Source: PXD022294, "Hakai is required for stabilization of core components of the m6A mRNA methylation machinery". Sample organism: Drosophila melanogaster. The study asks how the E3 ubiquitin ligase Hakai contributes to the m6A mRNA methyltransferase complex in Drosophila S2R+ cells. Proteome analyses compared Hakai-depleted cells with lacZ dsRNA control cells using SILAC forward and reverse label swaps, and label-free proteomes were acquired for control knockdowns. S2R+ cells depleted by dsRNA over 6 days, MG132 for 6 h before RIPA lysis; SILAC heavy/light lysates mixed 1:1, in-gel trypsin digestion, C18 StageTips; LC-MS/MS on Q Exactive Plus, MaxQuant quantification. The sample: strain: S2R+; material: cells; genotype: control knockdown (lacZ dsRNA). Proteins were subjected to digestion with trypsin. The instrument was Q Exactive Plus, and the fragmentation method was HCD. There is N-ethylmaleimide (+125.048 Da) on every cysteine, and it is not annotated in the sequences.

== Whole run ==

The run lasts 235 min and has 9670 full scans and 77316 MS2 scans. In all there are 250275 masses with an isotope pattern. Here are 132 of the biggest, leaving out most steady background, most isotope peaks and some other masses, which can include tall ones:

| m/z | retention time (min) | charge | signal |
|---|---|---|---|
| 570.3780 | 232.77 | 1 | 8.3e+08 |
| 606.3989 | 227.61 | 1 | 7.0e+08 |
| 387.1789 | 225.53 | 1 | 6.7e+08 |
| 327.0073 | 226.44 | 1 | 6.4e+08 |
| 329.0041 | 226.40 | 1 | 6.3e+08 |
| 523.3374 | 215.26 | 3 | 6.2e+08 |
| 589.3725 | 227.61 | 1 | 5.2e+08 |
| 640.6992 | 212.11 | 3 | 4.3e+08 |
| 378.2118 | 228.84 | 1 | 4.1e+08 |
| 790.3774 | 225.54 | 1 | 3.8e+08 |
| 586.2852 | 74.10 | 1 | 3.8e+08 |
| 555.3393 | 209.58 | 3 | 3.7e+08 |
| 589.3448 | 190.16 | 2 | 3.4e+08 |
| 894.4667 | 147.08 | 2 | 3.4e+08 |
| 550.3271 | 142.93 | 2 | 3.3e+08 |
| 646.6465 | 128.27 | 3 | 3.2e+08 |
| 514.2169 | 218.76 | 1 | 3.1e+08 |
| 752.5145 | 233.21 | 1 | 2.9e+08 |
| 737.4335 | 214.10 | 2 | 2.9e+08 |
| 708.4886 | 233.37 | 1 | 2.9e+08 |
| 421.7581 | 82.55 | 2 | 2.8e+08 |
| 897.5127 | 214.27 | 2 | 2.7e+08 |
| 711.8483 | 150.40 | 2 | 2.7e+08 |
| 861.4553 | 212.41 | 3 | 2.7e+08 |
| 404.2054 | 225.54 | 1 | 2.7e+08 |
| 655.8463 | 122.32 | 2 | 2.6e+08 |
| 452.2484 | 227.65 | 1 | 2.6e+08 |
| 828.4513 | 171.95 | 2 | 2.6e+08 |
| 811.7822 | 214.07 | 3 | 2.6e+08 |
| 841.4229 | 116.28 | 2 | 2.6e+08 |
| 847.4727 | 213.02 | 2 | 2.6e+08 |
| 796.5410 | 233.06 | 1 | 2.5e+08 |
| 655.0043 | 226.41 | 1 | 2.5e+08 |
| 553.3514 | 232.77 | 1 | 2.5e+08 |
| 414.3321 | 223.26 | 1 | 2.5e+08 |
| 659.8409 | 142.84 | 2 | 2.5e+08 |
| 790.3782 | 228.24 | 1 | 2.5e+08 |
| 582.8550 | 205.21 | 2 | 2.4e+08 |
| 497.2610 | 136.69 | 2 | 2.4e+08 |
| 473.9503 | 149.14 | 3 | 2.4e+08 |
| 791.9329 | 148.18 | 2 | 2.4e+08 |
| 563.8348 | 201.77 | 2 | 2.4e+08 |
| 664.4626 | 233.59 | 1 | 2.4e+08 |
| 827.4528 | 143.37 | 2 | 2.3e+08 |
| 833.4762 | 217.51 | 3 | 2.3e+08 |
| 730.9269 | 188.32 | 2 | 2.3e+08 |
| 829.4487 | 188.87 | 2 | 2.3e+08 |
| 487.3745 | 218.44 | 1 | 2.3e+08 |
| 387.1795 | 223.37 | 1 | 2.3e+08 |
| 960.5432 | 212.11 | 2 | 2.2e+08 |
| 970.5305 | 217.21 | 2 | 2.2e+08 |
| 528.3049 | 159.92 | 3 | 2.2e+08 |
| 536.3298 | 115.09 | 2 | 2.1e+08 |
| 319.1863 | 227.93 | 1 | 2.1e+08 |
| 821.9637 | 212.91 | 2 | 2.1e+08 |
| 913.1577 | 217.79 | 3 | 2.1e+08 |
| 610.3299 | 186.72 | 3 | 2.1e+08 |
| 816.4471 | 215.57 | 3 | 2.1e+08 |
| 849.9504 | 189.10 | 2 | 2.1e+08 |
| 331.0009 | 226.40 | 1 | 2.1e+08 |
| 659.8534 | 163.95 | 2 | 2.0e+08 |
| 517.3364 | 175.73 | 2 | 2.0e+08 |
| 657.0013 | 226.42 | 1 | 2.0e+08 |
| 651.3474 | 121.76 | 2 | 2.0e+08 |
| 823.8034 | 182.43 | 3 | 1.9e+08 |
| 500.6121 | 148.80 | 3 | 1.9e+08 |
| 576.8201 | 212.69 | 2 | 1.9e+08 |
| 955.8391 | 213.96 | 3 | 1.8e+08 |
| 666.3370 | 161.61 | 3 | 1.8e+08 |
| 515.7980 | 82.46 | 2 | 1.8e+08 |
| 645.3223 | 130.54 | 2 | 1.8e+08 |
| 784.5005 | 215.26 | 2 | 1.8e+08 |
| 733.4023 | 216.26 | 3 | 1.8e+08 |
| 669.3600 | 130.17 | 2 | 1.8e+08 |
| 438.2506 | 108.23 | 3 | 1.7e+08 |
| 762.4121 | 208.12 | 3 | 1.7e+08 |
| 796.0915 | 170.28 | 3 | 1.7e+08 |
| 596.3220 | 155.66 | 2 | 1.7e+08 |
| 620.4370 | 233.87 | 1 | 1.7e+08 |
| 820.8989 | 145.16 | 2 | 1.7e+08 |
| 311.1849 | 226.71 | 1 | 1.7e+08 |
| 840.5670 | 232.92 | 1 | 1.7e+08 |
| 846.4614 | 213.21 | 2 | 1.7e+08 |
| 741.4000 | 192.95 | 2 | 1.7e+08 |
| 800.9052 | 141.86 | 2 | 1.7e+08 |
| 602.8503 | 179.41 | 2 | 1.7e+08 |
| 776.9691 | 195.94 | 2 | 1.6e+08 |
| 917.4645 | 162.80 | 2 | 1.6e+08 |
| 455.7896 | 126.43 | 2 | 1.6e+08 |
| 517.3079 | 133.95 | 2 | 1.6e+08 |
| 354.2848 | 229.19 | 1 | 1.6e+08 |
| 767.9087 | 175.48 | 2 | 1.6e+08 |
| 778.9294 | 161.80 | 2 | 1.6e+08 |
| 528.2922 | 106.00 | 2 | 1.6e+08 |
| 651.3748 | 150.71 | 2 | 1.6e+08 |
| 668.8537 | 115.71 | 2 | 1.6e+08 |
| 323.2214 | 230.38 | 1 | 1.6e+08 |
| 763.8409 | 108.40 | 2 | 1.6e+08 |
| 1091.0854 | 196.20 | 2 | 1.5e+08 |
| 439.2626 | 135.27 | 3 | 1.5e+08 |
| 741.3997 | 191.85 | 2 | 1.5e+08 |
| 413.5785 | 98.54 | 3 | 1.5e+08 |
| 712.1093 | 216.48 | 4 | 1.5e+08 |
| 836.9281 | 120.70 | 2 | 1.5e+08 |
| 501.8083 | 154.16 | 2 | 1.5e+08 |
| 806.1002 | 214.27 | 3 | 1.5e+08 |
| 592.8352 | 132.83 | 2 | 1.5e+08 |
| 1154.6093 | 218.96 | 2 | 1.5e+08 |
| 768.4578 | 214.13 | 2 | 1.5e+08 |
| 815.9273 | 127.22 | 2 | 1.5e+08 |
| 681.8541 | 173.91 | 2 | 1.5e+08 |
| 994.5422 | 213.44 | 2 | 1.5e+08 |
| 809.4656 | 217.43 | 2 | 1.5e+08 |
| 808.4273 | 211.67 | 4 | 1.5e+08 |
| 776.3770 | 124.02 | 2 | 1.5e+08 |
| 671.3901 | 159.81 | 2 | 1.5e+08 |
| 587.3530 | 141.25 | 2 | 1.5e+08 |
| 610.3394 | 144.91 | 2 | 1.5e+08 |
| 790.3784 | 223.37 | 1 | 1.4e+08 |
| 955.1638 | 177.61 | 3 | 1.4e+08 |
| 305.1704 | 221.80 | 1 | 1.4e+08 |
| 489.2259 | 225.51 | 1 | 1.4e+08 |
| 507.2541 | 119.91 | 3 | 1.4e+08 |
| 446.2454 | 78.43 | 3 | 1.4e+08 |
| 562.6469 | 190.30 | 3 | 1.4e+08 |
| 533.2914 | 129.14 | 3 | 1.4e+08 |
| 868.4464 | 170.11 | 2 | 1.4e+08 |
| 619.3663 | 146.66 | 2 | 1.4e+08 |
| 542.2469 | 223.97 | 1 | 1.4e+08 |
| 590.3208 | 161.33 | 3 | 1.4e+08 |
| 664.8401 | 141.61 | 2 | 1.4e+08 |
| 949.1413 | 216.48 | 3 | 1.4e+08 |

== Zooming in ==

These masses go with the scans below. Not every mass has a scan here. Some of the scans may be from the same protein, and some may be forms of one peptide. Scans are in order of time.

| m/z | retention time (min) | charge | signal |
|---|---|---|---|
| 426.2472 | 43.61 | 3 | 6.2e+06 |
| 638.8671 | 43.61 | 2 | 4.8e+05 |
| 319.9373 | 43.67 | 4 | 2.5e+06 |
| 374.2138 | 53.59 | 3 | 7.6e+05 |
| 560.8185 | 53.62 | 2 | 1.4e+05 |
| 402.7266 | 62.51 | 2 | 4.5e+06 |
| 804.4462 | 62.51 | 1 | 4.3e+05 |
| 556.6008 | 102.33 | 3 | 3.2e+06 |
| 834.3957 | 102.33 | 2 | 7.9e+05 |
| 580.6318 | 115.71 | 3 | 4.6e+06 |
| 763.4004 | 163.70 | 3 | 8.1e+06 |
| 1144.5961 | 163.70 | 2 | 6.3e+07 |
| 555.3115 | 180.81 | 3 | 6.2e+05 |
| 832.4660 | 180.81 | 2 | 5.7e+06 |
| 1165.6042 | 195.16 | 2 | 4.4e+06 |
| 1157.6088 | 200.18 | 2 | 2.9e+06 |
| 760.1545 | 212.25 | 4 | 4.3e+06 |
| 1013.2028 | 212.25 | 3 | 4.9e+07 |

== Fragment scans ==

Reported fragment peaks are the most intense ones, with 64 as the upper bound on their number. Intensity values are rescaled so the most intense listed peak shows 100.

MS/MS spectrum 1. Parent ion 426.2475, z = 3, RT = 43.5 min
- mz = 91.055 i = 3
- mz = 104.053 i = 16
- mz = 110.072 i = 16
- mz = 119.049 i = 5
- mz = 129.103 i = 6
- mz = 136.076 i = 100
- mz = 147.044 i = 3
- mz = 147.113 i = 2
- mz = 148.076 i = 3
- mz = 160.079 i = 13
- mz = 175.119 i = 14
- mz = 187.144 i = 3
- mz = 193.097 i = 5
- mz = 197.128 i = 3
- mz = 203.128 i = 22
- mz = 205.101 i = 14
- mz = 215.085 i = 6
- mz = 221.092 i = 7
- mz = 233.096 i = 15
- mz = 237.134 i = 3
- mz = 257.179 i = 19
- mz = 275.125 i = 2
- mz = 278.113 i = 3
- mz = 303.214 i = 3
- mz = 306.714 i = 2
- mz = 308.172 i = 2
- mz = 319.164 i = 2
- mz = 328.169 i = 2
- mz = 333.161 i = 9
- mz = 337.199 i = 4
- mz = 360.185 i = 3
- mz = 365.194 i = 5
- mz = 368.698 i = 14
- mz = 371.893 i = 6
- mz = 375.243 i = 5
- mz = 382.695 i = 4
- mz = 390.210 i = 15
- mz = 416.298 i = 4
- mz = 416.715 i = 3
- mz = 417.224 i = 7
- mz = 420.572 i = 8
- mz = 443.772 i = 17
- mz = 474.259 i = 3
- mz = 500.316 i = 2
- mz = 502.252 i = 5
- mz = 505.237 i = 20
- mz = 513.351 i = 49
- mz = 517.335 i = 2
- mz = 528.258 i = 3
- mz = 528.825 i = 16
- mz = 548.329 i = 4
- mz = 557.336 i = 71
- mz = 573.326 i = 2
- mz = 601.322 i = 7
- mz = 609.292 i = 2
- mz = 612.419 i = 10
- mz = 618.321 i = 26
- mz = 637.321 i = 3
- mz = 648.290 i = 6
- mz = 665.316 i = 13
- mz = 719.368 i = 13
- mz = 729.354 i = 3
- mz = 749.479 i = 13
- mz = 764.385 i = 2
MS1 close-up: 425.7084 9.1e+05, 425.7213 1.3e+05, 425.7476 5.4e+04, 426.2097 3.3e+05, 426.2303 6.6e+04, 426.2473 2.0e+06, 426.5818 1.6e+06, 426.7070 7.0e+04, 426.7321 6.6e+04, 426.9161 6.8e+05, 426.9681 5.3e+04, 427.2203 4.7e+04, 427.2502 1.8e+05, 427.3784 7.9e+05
Fragment assignments: 136.08 -> Y immonium, 557.34 -> y10++, 513.35 -> y4, 257.18 -> y4++, 443.77 -> y7++, 110.07 -> H immonium, 528.83 -> y9++, 175.12 -> y1, 749.48 -> y6, 665.32 -> b6, 612.42 -> y5, 333.16 -> b6++, 420.57 -> prec-NH3+++, 221.09 -> b2, 371.89 -> y10+++, 365.19 -> int. GGLH, 193.10 -> a2, 375.24 -> y6++, 416.30 -> y3, 382.70 -> b7++, 278.11 -> b3, 197.13 -> int. VP, 528.26 -> b5, 237.13 -> int. HV, 637.32 -> a6, 303.21 -> y2, 306.71 -> y5++, 275.13 -> int. HH, 308.17 -> int. GLH, 764.39 -> b7, 500.32 -> y8++
Possible sequences:
1. YGGLHHVPLKR: 0.99
Protein: Methionine--tRNA ligase, cytoplasmic (MetRS, A1ZBE9)

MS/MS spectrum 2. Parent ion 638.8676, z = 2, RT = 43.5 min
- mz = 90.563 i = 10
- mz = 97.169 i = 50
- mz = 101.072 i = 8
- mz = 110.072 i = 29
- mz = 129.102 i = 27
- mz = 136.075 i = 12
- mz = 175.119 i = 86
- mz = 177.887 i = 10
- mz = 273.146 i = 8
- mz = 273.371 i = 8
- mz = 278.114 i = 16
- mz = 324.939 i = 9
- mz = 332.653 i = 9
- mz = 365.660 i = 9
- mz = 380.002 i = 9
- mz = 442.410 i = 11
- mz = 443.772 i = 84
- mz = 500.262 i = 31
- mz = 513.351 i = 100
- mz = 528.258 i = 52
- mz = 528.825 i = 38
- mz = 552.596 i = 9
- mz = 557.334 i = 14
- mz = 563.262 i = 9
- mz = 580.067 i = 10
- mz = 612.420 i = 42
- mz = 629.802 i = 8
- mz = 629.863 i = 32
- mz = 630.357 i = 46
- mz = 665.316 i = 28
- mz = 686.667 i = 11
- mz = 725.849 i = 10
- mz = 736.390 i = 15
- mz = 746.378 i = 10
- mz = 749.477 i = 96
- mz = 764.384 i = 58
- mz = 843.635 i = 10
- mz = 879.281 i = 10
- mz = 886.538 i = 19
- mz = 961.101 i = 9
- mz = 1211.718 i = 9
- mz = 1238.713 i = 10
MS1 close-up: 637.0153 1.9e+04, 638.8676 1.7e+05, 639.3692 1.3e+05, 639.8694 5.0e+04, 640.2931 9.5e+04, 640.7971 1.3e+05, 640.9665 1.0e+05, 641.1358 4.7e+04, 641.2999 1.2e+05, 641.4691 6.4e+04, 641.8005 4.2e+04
Same neutral mass as scan 1, at another charge and at about the same time. Shared peaks include scan 1's b7, y1, y4, y5, y6, y7++, y9++ and y10++.
Fragment assignments: 513.35 -> y4, 749.48 -> y6, 175.12 -> y1, 443.77 -> y7++, 764.38 -> b7, 528.26 -> b5, 630.36 -> prec-NH3++, 612.42 -> y5, 528.83 -> y9++, 629.86 -> prec-H2O++, 500.26 -> a5, 110.07 -> H immonium, 665.32 -> b6, 886.54 -> y7, 278.11 -> b3, 736.39 -> a7, 557.33 -> y10++, 136.08 -> Y immonium, 746.38 -> b7-H2O
Possible sequences:
1. YGGLHHVPLKR: 0.99
Protein: Methionine--tRNA ligase, cytoplasmic (MetRS, A1ZBE9)

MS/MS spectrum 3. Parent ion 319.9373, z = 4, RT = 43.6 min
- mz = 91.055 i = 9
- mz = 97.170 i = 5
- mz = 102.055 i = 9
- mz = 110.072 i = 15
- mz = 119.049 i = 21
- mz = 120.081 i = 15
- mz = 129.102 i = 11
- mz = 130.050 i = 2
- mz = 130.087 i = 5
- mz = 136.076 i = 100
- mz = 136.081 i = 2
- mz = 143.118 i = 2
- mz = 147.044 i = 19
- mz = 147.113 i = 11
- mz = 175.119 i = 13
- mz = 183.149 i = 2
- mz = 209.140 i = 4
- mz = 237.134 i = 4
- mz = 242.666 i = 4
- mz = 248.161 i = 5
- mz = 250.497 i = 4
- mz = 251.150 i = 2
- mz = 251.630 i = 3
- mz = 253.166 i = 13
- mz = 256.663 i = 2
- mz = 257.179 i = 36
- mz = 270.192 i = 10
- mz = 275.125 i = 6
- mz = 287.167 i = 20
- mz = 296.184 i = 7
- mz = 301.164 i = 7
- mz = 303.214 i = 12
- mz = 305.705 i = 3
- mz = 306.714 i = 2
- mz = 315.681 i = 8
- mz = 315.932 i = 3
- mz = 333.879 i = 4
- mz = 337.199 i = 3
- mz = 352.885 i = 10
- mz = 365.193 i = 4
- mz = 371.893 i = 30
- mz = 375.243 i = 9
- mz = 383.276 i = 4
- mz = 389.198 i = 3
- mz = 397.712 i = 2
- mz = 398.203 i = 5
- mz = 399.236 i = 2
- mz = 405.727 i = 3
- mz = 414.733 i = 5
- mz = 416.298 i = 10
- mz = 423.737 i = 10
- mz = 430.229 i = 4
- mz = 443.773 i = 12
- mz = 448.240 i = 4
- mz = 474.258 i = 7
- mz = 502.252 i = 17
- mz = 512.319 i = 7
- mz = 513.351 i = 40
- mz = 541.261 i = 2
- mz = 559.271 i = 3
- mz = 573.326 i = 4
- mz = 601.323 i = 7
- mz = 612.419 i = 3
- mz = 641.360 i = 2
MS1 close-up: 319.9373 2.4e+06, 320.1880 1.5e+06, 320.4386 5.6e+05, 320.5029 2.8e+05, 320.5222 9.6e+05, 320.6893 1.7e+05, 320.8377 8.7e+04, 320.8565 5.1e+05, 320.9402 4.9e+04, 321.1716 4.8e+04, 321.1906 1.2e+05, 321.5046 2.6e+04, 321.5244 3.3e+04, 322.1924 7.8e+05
Same neutral mass as scan 2, at another charge and at about the same time. Shared peaks include scan 2's y1, y4, y5 and y7++.
Fragment assignments: 136.08 -> Y immonium, 513.35 -> y4, 257.18 -> y4++, 371.89 -> y10+++, 110.07 -> H immonium, 175.12 -> y1, 303.21 -> y2, 443.77 -> y7++, 416.30 -> y3, 352.89 -> y9+++, 375.24 -> y6++, 315.68 -> prec-NH3++++, 296.18 -> y7+++, 275.13 -> int. HH, 250.50 -> y6+++, 209.14 -> int. HV-CO, 237.13 -> int. HV, 333.88 -> y8+++, 365.19 -> int. GGLH, 612.42 -> y5, 315.93 -> prec-NH3++++ isotope, 251.15 -> int. LH, 306.71 -> y5++
Possible sequences:
1. YGGLHHVPLKR: 0.99
Protein: Methionine--tRNA ligase, cytoplasmic (MetRS, A1ZBE9)
Likely interfering peptide: LRLEEATK (3+), giving 147.11 -> y1, 248.16 -> y2, 270.19 -> b2, 383.28 -> b3, 448.24 -> y4, 512.32 -> b4, 641.36 -> b5

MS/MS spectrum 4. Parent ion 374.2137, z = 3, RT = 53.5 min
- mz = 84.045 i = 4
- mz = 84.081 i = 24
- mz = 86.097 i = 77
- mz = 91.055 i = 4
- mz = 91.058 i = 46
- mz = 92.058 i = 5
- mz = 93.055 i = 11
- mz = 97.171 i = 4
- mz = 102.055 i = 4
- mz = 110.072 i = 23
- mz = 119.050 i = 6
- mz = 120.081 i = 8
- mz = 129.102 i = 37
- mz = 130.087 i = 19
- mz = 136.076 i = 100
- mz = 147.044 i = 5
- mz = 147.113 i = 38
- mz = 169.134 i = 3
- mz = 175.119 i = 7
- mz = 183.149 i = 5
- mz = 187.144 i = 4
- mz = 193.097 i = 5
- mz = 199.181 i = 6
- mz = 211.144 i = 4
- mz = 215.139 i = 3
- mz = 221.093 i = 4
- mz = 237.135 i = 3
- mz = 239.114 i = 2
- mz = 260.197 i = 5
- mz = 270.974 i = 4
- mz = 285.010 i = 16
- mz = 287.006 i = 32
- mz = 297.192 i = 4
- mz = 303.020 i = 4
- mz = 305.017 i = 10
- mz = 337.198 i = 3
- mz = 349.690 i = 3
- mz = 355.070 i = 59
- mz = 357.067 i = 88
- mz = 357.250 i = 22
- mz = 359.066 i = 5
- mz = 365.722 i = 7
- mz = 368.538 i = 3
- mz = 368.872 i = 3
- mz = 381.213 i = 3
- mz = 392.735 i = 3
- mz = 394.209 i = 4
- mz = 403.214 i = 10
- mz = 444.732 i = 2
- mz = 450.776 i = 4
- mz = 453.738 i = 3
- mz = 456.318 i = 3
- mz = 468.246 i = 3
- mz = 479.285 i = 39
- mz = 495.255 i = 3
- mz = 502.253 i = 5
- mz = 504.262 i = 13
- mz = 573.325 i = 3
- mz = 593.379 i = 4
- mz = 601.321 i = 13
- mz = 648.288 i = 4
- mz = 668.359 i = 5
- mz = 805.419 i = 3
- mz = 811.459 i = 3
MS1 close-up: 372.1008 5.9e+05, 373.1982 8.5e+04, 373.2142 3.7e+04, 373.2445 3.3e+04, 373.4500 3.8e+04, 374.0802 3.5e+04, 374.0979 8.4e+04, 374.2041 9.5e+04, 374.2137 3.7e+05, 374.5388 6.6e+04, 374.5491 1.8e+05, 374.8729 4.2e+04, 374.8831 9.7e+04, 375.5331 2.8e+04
Compared with scan 3, this peptide measures about 156.10 Da lighter. Moved by the same mass, divided by the ion's charge: scan 3's y2 to 147.11 (y1 here), y3 to 260.20 (y2 here), y4 to 357.25 (y3 here), y5 to 456.32 (y4 here), y6++ to 297.19 (y5++ here).
Fragment assignments: 136.08 -> Y immonium, 86.10 -> L/I immonium, 479.29 -> y9++, 147.11 -> y1, 129.10 -> y1-H2O, 84.08 -> K-NH3 immonium, 110.07 -> H immonium, 357.25 -> y3, 130.09 -> y1-NH3, 365.72 -> y6++, 193.10 -> a2, 260.20 -> y2, 183.15 -> int. PL-CO, 297.19 -> y5++, 593.38 -> y5, 211.14 -> int. PL, 221.09 -> b2, 450.78 -> y8++, 456.32 -> y4, 368.87 -> prec-NH3+++ isotope, 368.54 -> prec-NH3+++, 237.14 -> int. HV
Possible sequences:
1. YGGLHHVPLK: 0.99
Protein: Methionine--tRNA ligase, cytoplasmic (MetRS, A1ZBE9)
Likely interfering peptide: LTTHSLSYAK (3+), giving 215.14 -> b2, 381.21 -> y3, 468.25 -> y4, 668.36 -> y6, 805.42 -> y7

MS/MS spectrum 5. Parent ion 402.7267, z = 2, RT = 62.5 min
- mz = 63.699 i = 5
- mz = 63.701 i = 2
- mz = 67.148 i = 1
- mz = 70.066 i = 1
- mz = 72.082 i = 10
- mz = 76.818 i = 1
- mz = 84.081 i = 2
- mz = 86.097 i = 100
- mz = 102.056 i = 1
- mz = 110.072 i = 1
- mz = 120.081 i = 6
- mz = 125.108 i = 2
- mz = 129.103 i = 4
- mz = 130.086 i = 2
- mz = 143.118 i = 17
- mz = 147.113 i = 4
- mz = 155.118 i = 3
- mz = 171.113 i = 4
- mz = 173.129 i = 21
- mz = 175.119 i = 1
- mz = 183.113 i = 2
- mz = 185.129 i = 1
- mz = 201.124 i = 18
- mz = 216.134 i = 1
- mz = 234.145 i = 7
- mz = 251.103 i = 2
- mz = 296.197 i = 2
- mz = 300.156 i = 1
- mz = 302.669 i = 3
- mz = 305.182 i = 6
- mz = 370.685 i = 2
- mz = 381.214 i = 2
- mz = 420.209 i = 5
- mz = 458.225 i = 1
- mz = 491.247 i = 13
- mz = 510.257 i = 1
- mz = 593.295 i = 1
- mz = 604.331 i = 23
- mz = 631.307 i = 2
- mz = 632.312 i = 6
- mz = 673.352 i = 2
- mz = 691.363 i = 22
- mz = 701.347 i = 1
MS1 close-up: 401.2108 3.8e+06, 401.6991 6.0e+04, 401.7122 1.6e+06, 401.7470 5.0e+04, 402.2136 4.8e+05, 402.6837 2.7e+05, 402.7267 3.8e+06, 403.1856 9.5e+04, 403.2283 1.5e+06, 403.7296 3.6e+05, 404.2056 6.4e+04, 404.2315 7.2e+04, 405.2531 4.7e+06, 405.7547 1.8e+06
Fragment assignments: 86.10 -> L/I immonium, 604.33 -> y6, 691.36 -> y7, 173.13 -> a2, 201.12 -> b2, 491.25 -> y5, 234.15 -> y2, 305.18 -> y3, 420.21 -> y4, 147.11 -> y1, 129.10 -> y1-H2O, 302.67 -> y6++, 84.08 -> K-NH3 immonium, 296.20 -> b3-H2O, 673.35 -> y7-H2O, 130.09 -> y1-NH3, 183.11 -> b2-H2O, 216.13 -> y2-H2O, 185.13 -> int. LA, 300.16 -> int. LAD
Possible sequences:
1. LSLADASK: 0.99
Protein: Methionine--tRNA ligase, cytoplasmic (MetRS, A1ZBE9)

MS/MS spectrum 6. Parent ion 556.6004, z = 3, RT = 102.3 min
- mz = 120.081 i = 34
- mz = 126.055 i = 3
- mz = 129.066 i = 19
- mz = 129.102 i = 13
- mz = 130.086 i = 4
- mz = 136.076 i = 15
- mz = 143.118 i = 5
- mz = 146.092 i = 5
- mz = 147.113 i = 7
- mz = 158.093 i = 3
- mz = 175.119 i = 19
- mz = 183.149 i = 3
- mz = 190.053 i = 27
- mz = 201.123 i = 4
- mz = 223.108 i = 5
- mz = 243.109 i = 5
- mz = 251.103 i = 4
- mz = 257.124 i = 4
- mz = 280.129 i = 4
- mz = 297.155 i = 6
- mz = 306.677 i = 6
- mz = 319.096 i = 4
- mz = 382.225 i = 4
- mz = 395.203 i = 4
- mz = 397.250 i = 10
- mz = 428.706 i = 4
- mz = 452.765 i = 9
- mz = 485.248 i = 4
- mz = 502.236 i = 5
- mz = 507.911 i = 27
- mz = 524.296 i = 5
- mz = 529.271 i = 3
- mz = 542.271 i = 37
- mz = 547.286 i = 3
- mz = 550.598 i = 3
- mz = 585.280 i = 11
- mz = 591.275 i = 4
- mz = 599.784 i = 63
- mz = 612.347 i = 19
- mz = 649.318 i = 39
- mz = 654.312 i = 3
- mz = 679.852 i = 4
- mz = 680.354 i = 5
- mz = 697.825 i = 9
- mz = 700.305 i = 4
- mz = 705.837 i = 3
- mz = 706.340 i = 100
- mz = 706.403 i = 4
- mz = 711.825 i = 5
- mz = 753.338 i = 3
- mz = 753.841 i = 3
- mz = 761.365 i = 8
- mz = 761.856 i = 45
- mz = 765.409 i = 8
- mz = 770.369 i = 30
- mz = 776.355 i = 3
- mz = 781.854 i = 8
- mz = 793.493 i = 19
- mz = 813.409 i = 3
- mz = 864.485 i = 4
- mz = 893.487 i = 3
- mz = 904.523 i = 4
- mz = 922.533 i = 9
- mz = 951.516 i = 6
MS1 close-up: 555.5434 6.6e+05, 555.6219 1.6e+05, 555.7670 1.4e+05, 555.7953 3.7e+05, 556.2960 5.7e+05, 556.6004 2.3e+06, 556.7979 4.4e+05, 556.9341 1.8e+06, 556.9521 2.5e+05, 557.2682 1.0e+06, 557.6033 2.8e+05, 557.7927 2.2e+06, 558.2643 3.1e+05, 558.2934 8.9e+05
Fragment assignments: 706.34 -> y11++, 599.78 -> y9++, 761.86 -> y12-NH3++, 649.32 -> y10++, 770.37 -> y12++, 175.12 -> y1, 129.07 -> b2, 136.08 -> Y immonium, 585.28 -> y4, 697.83 -> y11-NH3++, 761.37 -> y12-H2O++, 243.11 -> int. QN, 591.28 -> y9-NH3++, 257.12 -> b3, 395.20 -> y3, 428.71 -> y6++, 485.25 -> y7++, 700.31 -> y5, 158.09 -> y1-NH3, 550.60 -> prec-H2O+++
Possible sequences:
1. GAQNVDNLRDW[Trp->Kynurenin]YGR: 0.90
Protein: Methionine--tRNA ligase, cytoplasmic (MetRS, A1ZBE9)

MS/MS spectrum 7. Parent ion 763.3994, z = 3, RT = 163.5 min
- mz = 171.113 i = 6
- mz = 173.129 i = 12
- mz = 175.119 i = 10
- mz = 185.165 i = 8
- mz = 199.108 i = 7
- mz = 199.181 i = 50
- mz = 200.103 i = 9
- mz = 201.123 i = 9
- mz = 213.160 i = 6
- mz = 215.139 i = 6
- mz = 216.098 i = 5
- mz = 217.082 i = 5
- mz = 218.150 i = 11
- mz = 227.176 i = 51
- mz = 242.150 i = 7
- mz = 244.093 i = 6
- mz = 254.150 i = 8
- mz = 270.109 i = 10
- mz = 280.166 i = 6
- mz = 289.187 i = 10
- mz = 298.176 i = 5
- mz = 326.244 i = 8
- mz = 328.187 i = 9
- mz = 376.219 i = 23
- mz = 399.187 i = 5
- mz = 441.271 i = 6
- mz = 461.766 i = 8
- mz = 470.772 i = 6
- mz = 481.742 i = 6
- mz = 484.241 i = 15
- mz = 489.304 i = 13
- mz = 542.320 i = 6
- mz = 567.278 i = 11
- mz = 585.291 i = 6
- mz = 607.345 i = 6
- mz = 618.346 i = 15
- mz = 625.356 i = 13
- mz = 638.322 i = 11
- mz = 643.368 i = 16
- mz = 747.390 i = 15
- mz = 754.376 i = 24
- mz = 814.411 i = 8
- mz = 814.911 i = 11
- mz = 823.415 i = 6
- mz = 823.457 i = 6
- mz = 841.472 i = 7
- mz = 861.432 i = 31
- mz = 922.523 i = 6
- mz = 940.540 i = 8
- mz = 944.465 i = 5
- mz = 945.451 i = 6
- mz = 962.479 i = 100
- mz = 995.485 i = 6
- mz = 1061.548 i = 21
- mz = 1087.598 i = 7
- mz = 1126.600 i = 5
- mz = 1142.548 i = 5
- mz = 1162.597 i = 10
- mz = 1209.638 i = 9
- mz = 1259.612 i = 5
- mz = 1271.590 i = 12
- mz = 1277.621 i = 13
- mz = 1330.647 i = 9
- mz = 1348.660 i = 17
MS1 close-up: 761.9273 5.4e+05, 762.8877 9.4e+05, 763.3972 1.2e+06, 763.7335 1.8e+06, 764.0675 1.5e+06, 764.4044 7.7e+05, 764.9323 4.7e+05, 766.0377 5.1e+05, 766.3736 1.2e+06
Fragment assignments: 962.48 -> y9, 227.18 -> b2, 199.18 -> a2, 861.43 -> y8, 376.22 -> y4, 1061.55 -> y10, 1348.66 -> y13, 643.37 -> b6, 484.24 -> int. PTVAD, 747.39 -> y7, 618.35 -> y6, 1277.62 -> y12, 489.30 -> y5, 625.36 -> b6-H2O, 814.91 -> y16-NH3++, 218.15 -> y2, 1162.60 -> y11, 289.19 -> y3, 1209.64 -> b12-H2O, 201.12 -> y2-NH3, 328.19 -> int. LVD, 1330.65 -> y13-H2O, 814.41 -> y16-H2O++, 185.17 -> int. LV-CO, 326.24 -> b3, 940.54 -> b9, 199.11 -> int. TP, 841.47 -> b8, 441.27 -> b4, 823.42 -> y16++, 823.46 -> b8-H2O, 542.32 -> b5, 945.45 -> y9-NH3, 585.29 -> int. PTVADT, 171.11 -> int. VA, 280.17 -> int. PTV-H2O, 922.52 -> b9-H2O, 213.16 -> int. LV, 481.74 -> y9++, 244.09 -> int. NE, 217.08 -> int. DT, 944.47 -> y9-H2O, 1126.60 -> b11, 1259.61 -> y12-H2O, 216.10 -> int. TN, 298.18 -> int. PTV
Possible sequences:
1. LLVDTTPTVADTVTNEEISAAK: 0.99
Protein: Methionine--tRNA ligase, cytoplasmic (MetRS, A1ZBE9)

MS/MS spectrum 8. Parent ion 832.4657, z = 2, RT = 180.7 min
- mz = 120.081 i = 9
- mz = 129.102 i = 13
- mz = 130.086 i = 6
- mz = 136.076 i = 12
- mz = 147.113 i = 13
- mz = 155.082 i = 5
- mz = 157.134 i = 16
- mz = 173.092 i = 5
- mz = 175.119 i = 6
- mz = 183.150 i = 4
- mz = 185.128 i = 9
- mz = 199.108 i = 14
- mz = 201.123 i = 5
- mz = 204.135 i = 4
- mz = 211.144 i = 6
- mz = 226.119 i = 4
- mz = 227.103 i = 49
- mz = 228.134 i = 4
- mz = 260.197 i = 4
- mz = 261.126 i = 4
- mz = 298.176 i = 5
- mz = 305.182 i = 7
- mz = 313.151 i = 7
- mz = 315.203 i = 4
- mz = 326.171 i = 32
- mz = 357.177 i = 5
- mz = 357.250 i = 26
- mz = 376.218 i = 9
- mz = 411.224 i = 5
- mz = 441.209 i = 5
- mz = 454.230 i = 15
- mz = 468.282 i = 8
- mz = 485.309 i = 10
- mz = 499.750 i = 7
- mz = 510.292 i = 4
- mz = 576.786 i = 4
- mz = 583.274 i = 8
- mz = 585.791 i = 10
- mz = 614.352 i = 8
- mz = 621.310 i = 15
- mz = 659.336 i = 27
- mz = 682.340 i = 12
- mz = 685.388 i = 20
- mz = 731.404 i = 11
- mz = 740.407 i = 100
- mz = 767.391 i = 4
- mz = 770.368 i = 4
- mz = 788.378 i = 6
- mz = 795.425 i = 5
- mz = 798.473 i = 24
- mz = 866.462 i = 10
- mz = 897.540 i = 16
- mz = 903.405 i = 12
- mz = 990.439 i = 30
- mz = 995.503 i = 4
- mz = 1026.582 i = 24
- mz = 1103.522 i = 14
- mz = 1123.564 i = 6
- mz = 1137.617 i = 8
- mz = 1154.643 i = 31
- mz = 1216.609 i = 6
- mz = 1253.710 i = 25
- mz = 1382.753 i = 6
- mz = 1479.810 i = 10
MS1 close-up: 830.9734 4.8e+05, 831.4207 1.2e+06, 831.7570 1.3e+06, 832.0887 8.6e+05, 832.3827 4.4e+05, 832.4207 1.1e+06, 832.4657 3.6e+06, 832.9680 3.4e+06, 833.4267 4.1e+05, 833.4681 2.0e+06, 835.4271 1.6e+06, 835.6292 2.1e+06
Fragment assignments: 740.41 -> y13++, 227.10 -> int. PE, 326.17 -> int. PEV, 1154.64 -> y10, 357.25 -> y3, 1253.71 -> y11, 798.47 -> y7, 1026.58 -> y9, 685.39 -> y6, 157.13 -> a2, 897.54 -> y8, 454.23 -> int. PEVQ, 199.11 -> int. PE-CO, 147.11 -> y1, 129.10 -> y1-H2O, 682.34 -> int. PEVQEV, 731.40 -> y13-H2O++, 485.31 -> y4, 1479.81 -> y13, 866.46 -> b8, 185.13 -> b2, 468.28 -> y4-NH3, 1137.62 -> y10-NH3, 583.27 -> int. PEVQE, 614.35 -> y5, 211.14 -> int. LP, 1382.75 -> y12, 130.09 -> y1-NH3, 357.18 -> int. EVQ, 411.22 -> b4, 510.29 -> b5, 228.13 -> int. VQ, 183.15 -> int. LP-CO, 767.39 -> b7, 260.20 -> y2, 226.12 -> int. QP
Possible sequences:
1. ALPEVQEVLAEQPLK: 0.99
Protein: Methionine--tRNA ligase, cytoplasmic (MetRS, A1ZBE9)

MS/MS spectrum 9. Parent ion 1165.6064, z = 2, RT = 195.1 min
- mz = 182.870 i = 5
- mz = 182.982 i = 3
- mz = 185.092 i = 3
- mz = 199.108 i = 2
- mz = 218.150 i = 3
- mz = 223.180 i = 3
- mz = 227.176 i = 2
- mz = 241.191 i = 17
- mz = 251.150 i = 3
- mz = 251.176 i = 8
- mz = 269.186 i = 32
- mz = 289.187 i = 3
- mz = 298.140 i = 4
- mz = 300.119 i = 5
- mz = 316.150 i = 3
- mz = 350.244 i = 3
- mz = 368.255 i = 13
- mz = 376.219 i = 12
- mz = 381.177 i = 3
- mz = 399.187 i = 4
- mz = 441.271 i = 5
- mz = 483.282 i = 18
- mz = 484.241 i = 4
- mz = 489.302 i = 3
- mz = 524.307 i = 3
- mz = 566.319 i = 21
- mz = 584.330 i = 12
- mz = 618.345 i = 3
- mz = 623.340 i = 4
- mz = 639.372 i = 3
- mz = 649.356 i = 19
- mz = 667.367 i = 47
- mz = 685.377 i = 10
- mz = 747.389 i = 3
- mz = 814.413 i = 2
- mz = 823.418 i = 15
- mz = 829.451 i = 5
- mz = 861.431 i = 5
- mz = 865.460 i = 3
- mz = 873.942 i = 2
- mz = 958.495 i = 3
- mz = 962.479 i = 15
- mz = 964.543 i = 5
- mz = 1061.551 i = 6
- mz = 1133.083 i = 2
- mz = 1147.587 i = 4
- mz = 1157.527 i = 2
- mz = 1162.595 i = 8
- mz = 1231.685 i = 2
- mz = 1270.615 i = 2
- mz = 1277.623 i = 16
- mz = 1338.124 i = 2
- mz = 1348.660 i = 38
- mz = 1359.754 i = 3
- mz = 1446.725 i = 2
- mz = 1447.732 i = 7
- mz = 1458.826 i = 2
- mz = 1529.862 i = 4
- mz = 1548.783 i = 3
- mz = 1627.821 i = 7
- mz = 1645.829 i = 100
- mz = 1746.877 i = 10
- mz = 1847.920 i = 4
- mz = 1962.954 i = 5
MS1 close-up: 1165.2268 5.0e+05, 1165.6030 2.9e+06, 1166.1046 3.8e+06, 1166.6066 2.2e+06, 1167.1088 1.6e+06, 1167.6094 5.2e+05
Relative to scan 7, the neutral mass is about 42.02 Da heavier. Shared peaks include that scan's y7, y8, y9, y10, y11, y12, y13 and y16++. Shifted by that mass: scan 7's b4 to 483.28, b5 to 584.33, b6 to 685.38.
Fragment assignments: 1645.83 -> y16, 667.37 -> b6-H2O, 1348.66 -> y13, 269.19 -> b2, 566.32 -> b5-H2O, 483.28 -> b4, 241.19 -> a2, 1277.62 -> y12, 962.48 -> y9, 823.42 -> y16++, 368.26 -> b3, 376.22 -> y4, 584.33 -> b5, 1746.88 -> y17, 685.38 -> b6, 1162.60 -> y11, 251.18 -> b2-H2O, 1447.73 -> y14, 1627.82 -> y16-H2O, 1061.55 -> y10, 1962.95 -> y19, 964.54 -> b9-H2O, 861.43 -> y8, 1847.92 -> y18, 484.24 -> int. PTVAD, 298.14 -> int. VDT-H2O, 618.35 -> y6, 489.30 -> y5, 1548.78 -> y15, 747.39 -> y7, 865.46 -> b8-H2O, 218.15 -> y2, 289.19 -> y3, 316.15 -> int. VDT, 350.24 -> b3-H2O, 873.94 -> y17++, 814.41 -> y16-H2O++, 199.11 -> int. TP
Possible sequences:
1. [Acetyl]-LLVDTTPTVADTVTNEEISAAK: 0.80
Protein: Methionine--tRNA ligase, cytoplasmic (MetRS, A1ZBE9), if the peptide is right

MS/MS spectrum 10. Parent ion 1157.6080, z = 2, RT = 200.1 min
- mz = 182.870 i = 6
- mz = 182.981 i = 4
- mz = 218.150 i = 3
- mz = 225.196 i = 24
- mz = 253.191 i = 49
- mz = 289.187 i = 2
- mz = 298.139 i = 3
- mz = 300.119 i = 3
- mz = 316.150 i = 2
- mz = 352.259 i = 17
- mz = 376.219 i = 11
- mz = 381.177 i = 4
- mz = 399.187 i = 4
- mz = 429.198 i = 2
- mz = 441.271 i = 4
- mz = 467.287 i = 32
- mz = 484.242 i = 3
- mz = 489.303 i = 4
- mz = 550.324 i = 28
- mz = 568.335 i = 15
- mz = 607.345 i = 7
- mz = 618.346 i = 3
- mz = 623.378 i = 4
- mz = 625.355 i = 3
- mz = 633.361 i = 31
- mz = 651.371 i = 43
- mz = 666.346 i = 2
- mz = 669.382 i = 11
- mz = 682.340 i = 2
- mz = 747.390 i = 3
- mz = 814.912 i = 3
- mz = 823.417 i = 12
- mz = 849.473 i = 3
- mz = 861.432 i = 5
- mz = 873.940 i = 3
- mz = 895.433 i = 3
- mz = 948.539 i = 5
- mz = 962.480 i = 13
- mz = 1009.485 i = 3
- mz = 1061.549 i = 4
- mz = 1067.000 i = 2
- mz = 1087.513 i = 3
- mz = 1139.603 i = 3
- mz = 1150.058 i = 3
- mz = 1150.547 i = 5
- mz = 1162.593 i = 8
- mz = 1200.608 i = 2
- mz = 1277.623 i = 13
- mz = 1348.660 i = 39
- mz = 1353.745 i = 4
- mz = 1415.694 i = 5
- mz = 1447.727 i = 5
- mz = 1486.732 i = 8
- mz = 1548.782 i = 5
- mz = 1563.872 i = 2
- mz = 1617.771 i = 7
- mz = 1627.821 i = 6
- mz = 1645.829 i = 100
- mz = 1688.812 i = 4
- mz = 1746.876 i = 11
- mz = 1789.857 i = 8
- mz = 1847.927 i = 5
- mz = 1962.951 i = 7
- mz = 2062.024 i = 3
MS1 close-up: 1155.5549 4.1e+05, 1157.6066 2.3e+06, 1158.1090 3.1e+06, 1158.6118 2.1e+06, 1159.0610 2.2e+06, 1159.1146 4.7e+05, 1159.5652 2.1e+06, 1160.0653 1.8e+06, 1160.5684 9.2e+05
Relative to scan 7, the neutral mass is about 26.03 Da heavier. The peaks in common include that scan's y7, y8, y9, y10, y11, y12, y13 and y16++. Moved by the same mass: scan 7's b3 to 352.26, b4 to 467.29, b5 to 568.34, b6 to 669.38.
Fragment assignments: 1645.83 -> y16, 253.19 -> b2, 651.37 -> b6-H2O, 1348.66 -> y13, 467.29 -> b4, 550.32 -> b5-H2O, 225.20 -> a2, 352.26 -> b3, 568.34 -> b5, 962.48 -> y9, 1277.62 -> y12, 823.42 -> y16++, 1746.88 -> y17, 669.38 -> b6, 376.22 -> y4, 1162.59 -> y11, 1962.95 -> y19, 1627.82 -> y16-H2O, 1847.93 -> y18, 1447.73 -> y14, 948.54 -> b9-H2O, 861.43 -> y8, 1548.78 -> y15, 1061.55 -> y10, 489.30 -> y5, 747.39 -> y7, 849.47 -> b8-H2O, 618.35 -> y6, 298.14 -> int. VDT-H2O, 814.91 -> y16-NH3++, 873.94 -> y17++, 218.15 -> y2, 2062.02 -> y20, 484.24 -> int. PTVAD, 289.19 -> y3, 316.15 -> int. VDT
Possible sequences:
1. [Delta:H(2)C(2)]-LLVDTTPTVADTVTNEEISAAK: 0.85
Protein: Methionine--tRNA ligase, cytoplasmic (MetRS, A1ZBE9)

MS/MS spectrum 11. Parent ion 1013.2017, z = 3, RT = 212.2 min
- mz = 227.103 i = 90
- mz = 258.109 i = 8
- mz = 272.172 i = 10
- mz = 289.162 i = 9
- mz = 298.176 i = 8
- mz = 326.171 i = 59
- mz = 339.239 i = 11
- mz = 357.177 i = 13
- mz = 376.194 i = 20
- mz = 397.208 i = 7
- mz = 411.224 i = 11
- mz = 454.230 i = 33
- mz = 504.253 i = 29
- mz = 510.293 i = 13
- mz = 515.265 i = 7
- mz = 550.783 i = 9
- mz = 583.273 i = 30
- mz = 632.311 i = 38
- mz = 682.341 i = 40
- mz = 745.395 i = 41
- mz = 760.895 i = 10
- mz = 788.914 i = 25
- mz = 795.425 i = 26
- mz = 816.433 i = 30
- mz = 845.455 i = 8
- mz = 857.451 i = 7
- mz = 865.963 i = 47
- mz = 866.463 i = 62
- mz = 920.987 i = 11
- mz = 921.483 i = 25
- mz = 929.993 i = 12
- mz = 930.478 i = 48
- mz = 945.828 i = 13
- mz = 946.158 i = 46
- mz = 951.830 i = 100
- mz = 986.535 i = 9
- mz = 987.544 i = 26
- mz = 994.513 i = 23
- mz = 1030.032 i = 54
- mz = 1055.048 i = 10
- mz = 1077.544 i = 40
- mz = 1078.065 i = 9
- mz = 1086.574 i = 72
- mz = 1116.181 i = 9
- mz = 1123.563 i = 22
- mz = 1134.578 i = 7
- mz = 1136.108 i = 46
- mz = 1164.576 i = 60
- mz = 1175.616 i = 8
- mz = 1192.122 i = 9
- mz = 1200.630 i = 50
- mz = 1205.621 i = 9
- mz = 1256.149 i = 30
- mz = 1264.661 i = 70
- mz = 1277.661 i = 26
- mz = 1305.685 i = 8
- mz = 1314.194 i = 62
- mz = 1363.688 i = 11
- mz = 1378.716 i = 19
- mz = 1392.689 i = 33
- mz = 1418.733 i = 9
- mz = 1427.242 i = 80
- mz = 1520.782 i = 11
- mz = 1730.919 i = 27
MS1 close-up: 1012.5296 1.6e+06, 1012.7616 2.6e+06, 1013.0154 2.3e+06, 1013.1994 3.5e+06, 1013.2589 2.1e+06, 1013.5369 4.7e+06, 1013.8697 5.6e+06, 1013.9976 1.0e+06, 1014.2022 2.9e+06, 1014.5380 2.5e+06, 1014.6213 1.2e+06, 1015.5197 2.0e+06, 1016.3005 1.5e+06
Compared with scan 8, the neutral mass is about 1373.67 Da heavier. Recurring here: scan 8's b4, b5 and b8. Shifted by that mass, divided by the ion's charge: scan 8's y1 to 1520.78 (y13 here), y3 to 1730.92 (y15 here), y13++ to 1427.24 (y25++ here).
Fragment assignments: 951.83 -> y25+++, 227.10 -> int. PE, 1427.24 -> y25++, 1086.57 -> y19++, 1264.66 -> y22++, 866.46 -> b8, 1314.19 -> y23++, 1164.58 -> y10, 326.17 -> int. PEV, 1030.03 -> y18++, 1200.63 -> y21++, 930.48 -> y8, 865.96 -> y15++, 1136.11 -> y20++, 745.40 -> y6, 682.34 -> int. PEVQEV, 1077.54 -> y9, 632.31 -> y5, 1392.69 -> y12, 454.23 -> int. PEVQ, 1256.15 -> y22-NH3++, 816.43 -> y7, 583.27 -> int. PEVQE, 504.25 -> y4, 1730.92 -> y15, 1277.66 -> y11, 921.48 -> y16-NH3++, 994.51 -> y17++, 376.19 -> y3, 1378.72 -> y24++, 510.29 -> b5, 357.18 -> int. EVQ, 929.99 -> y16++, 411.22 -> b4, 1520.78 -> y13, 920.99 -> y16-H2O++, 339.24 -> int. PLK, 760.90 -> y13++, 1192.12 -> y21-NH3++, 289.16 -> y2, 1418.73 -> y25-NH3++, 1078.07 -> y19-NH3++, 1305.69 -> y23-NH3++, 258.11 -> int. QE, 857.45 -> y15-NH3++
Possible sequences:
1. ALPEVQEVLAEQPLKDLSFNALQQSNR: 0.99
Protein: Methionine--tRNA ligase, cytoplasmic (MetRS, A1ZBE9)

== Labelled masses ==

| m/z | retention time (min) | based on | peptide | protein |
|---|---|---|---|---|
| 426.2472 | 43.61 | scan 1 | YGGLHHVPLKR | MetRS |
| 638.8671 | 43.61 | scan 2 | YGGLHHVPLKR | MetRS |
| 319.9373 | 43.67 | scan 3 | YGGLHHVPLKR | MetRS |
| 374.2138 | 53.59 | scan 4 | YGGLHHVPLK | MetRS |
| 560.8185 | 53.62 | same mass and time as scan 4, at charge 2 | YGGLHHVPLK | MetRS |
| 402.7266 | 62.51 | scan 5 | LSLADASK | MetRS |
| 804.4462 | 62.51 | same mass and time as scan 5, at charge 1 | LSLADASK | MetRS |
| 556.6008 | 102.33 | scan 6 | GAQNVDNLRDW[Trp->Kynurenin]YGR | MetRS |
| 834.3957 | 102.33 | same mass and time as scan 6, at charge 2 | GAQNVDNLRDW[Trp->Kynurenin]YGR | MetRS |
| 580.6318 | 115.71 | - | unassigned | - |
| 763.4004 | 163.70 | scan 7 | LLVDTTPTVADTVTNEEISAAK | MetRS |
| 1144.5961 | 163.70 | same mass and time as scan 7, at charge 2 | LLVDTTPTVADTVTNEEISAAK | MetRS |
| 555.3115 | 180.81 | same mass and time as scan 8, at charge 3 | ALPEVQEVLAEQPLK | MetRS |
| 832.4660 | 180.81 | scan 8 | ALPEVQEVLAEQPLK | MetRS |
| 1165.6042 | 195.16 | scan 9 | [Acetyl]-LLVDTTPTVADTVTNEEISAAK (uncertain) | MetRS, if the peptide is right |
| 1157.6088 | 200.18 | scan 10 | [Delta:H(2)C(2)]-LLVDTTPTVADTVTNEEISAAK | MetRS |
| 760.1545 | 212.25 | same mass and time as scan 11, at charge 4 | ALPEVQEVLAEQPLKDLSFNALQQSNR | MetRS |
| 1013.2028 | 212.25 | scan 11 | ALPEVQEVLAEQPLKDLSFNALQQSNR | MetRS |

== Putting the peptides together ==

- Scans 1, 2, 3, 4, 5, 6, 7, 8, 10 and 11: 7 peptides of Methionine--tRNA ligase, cytoplasmic (MetRS, A1ZBE9). These scans cover residues 147-160 and 163-230 of its 1022 residues. Scan 9 may belong here too.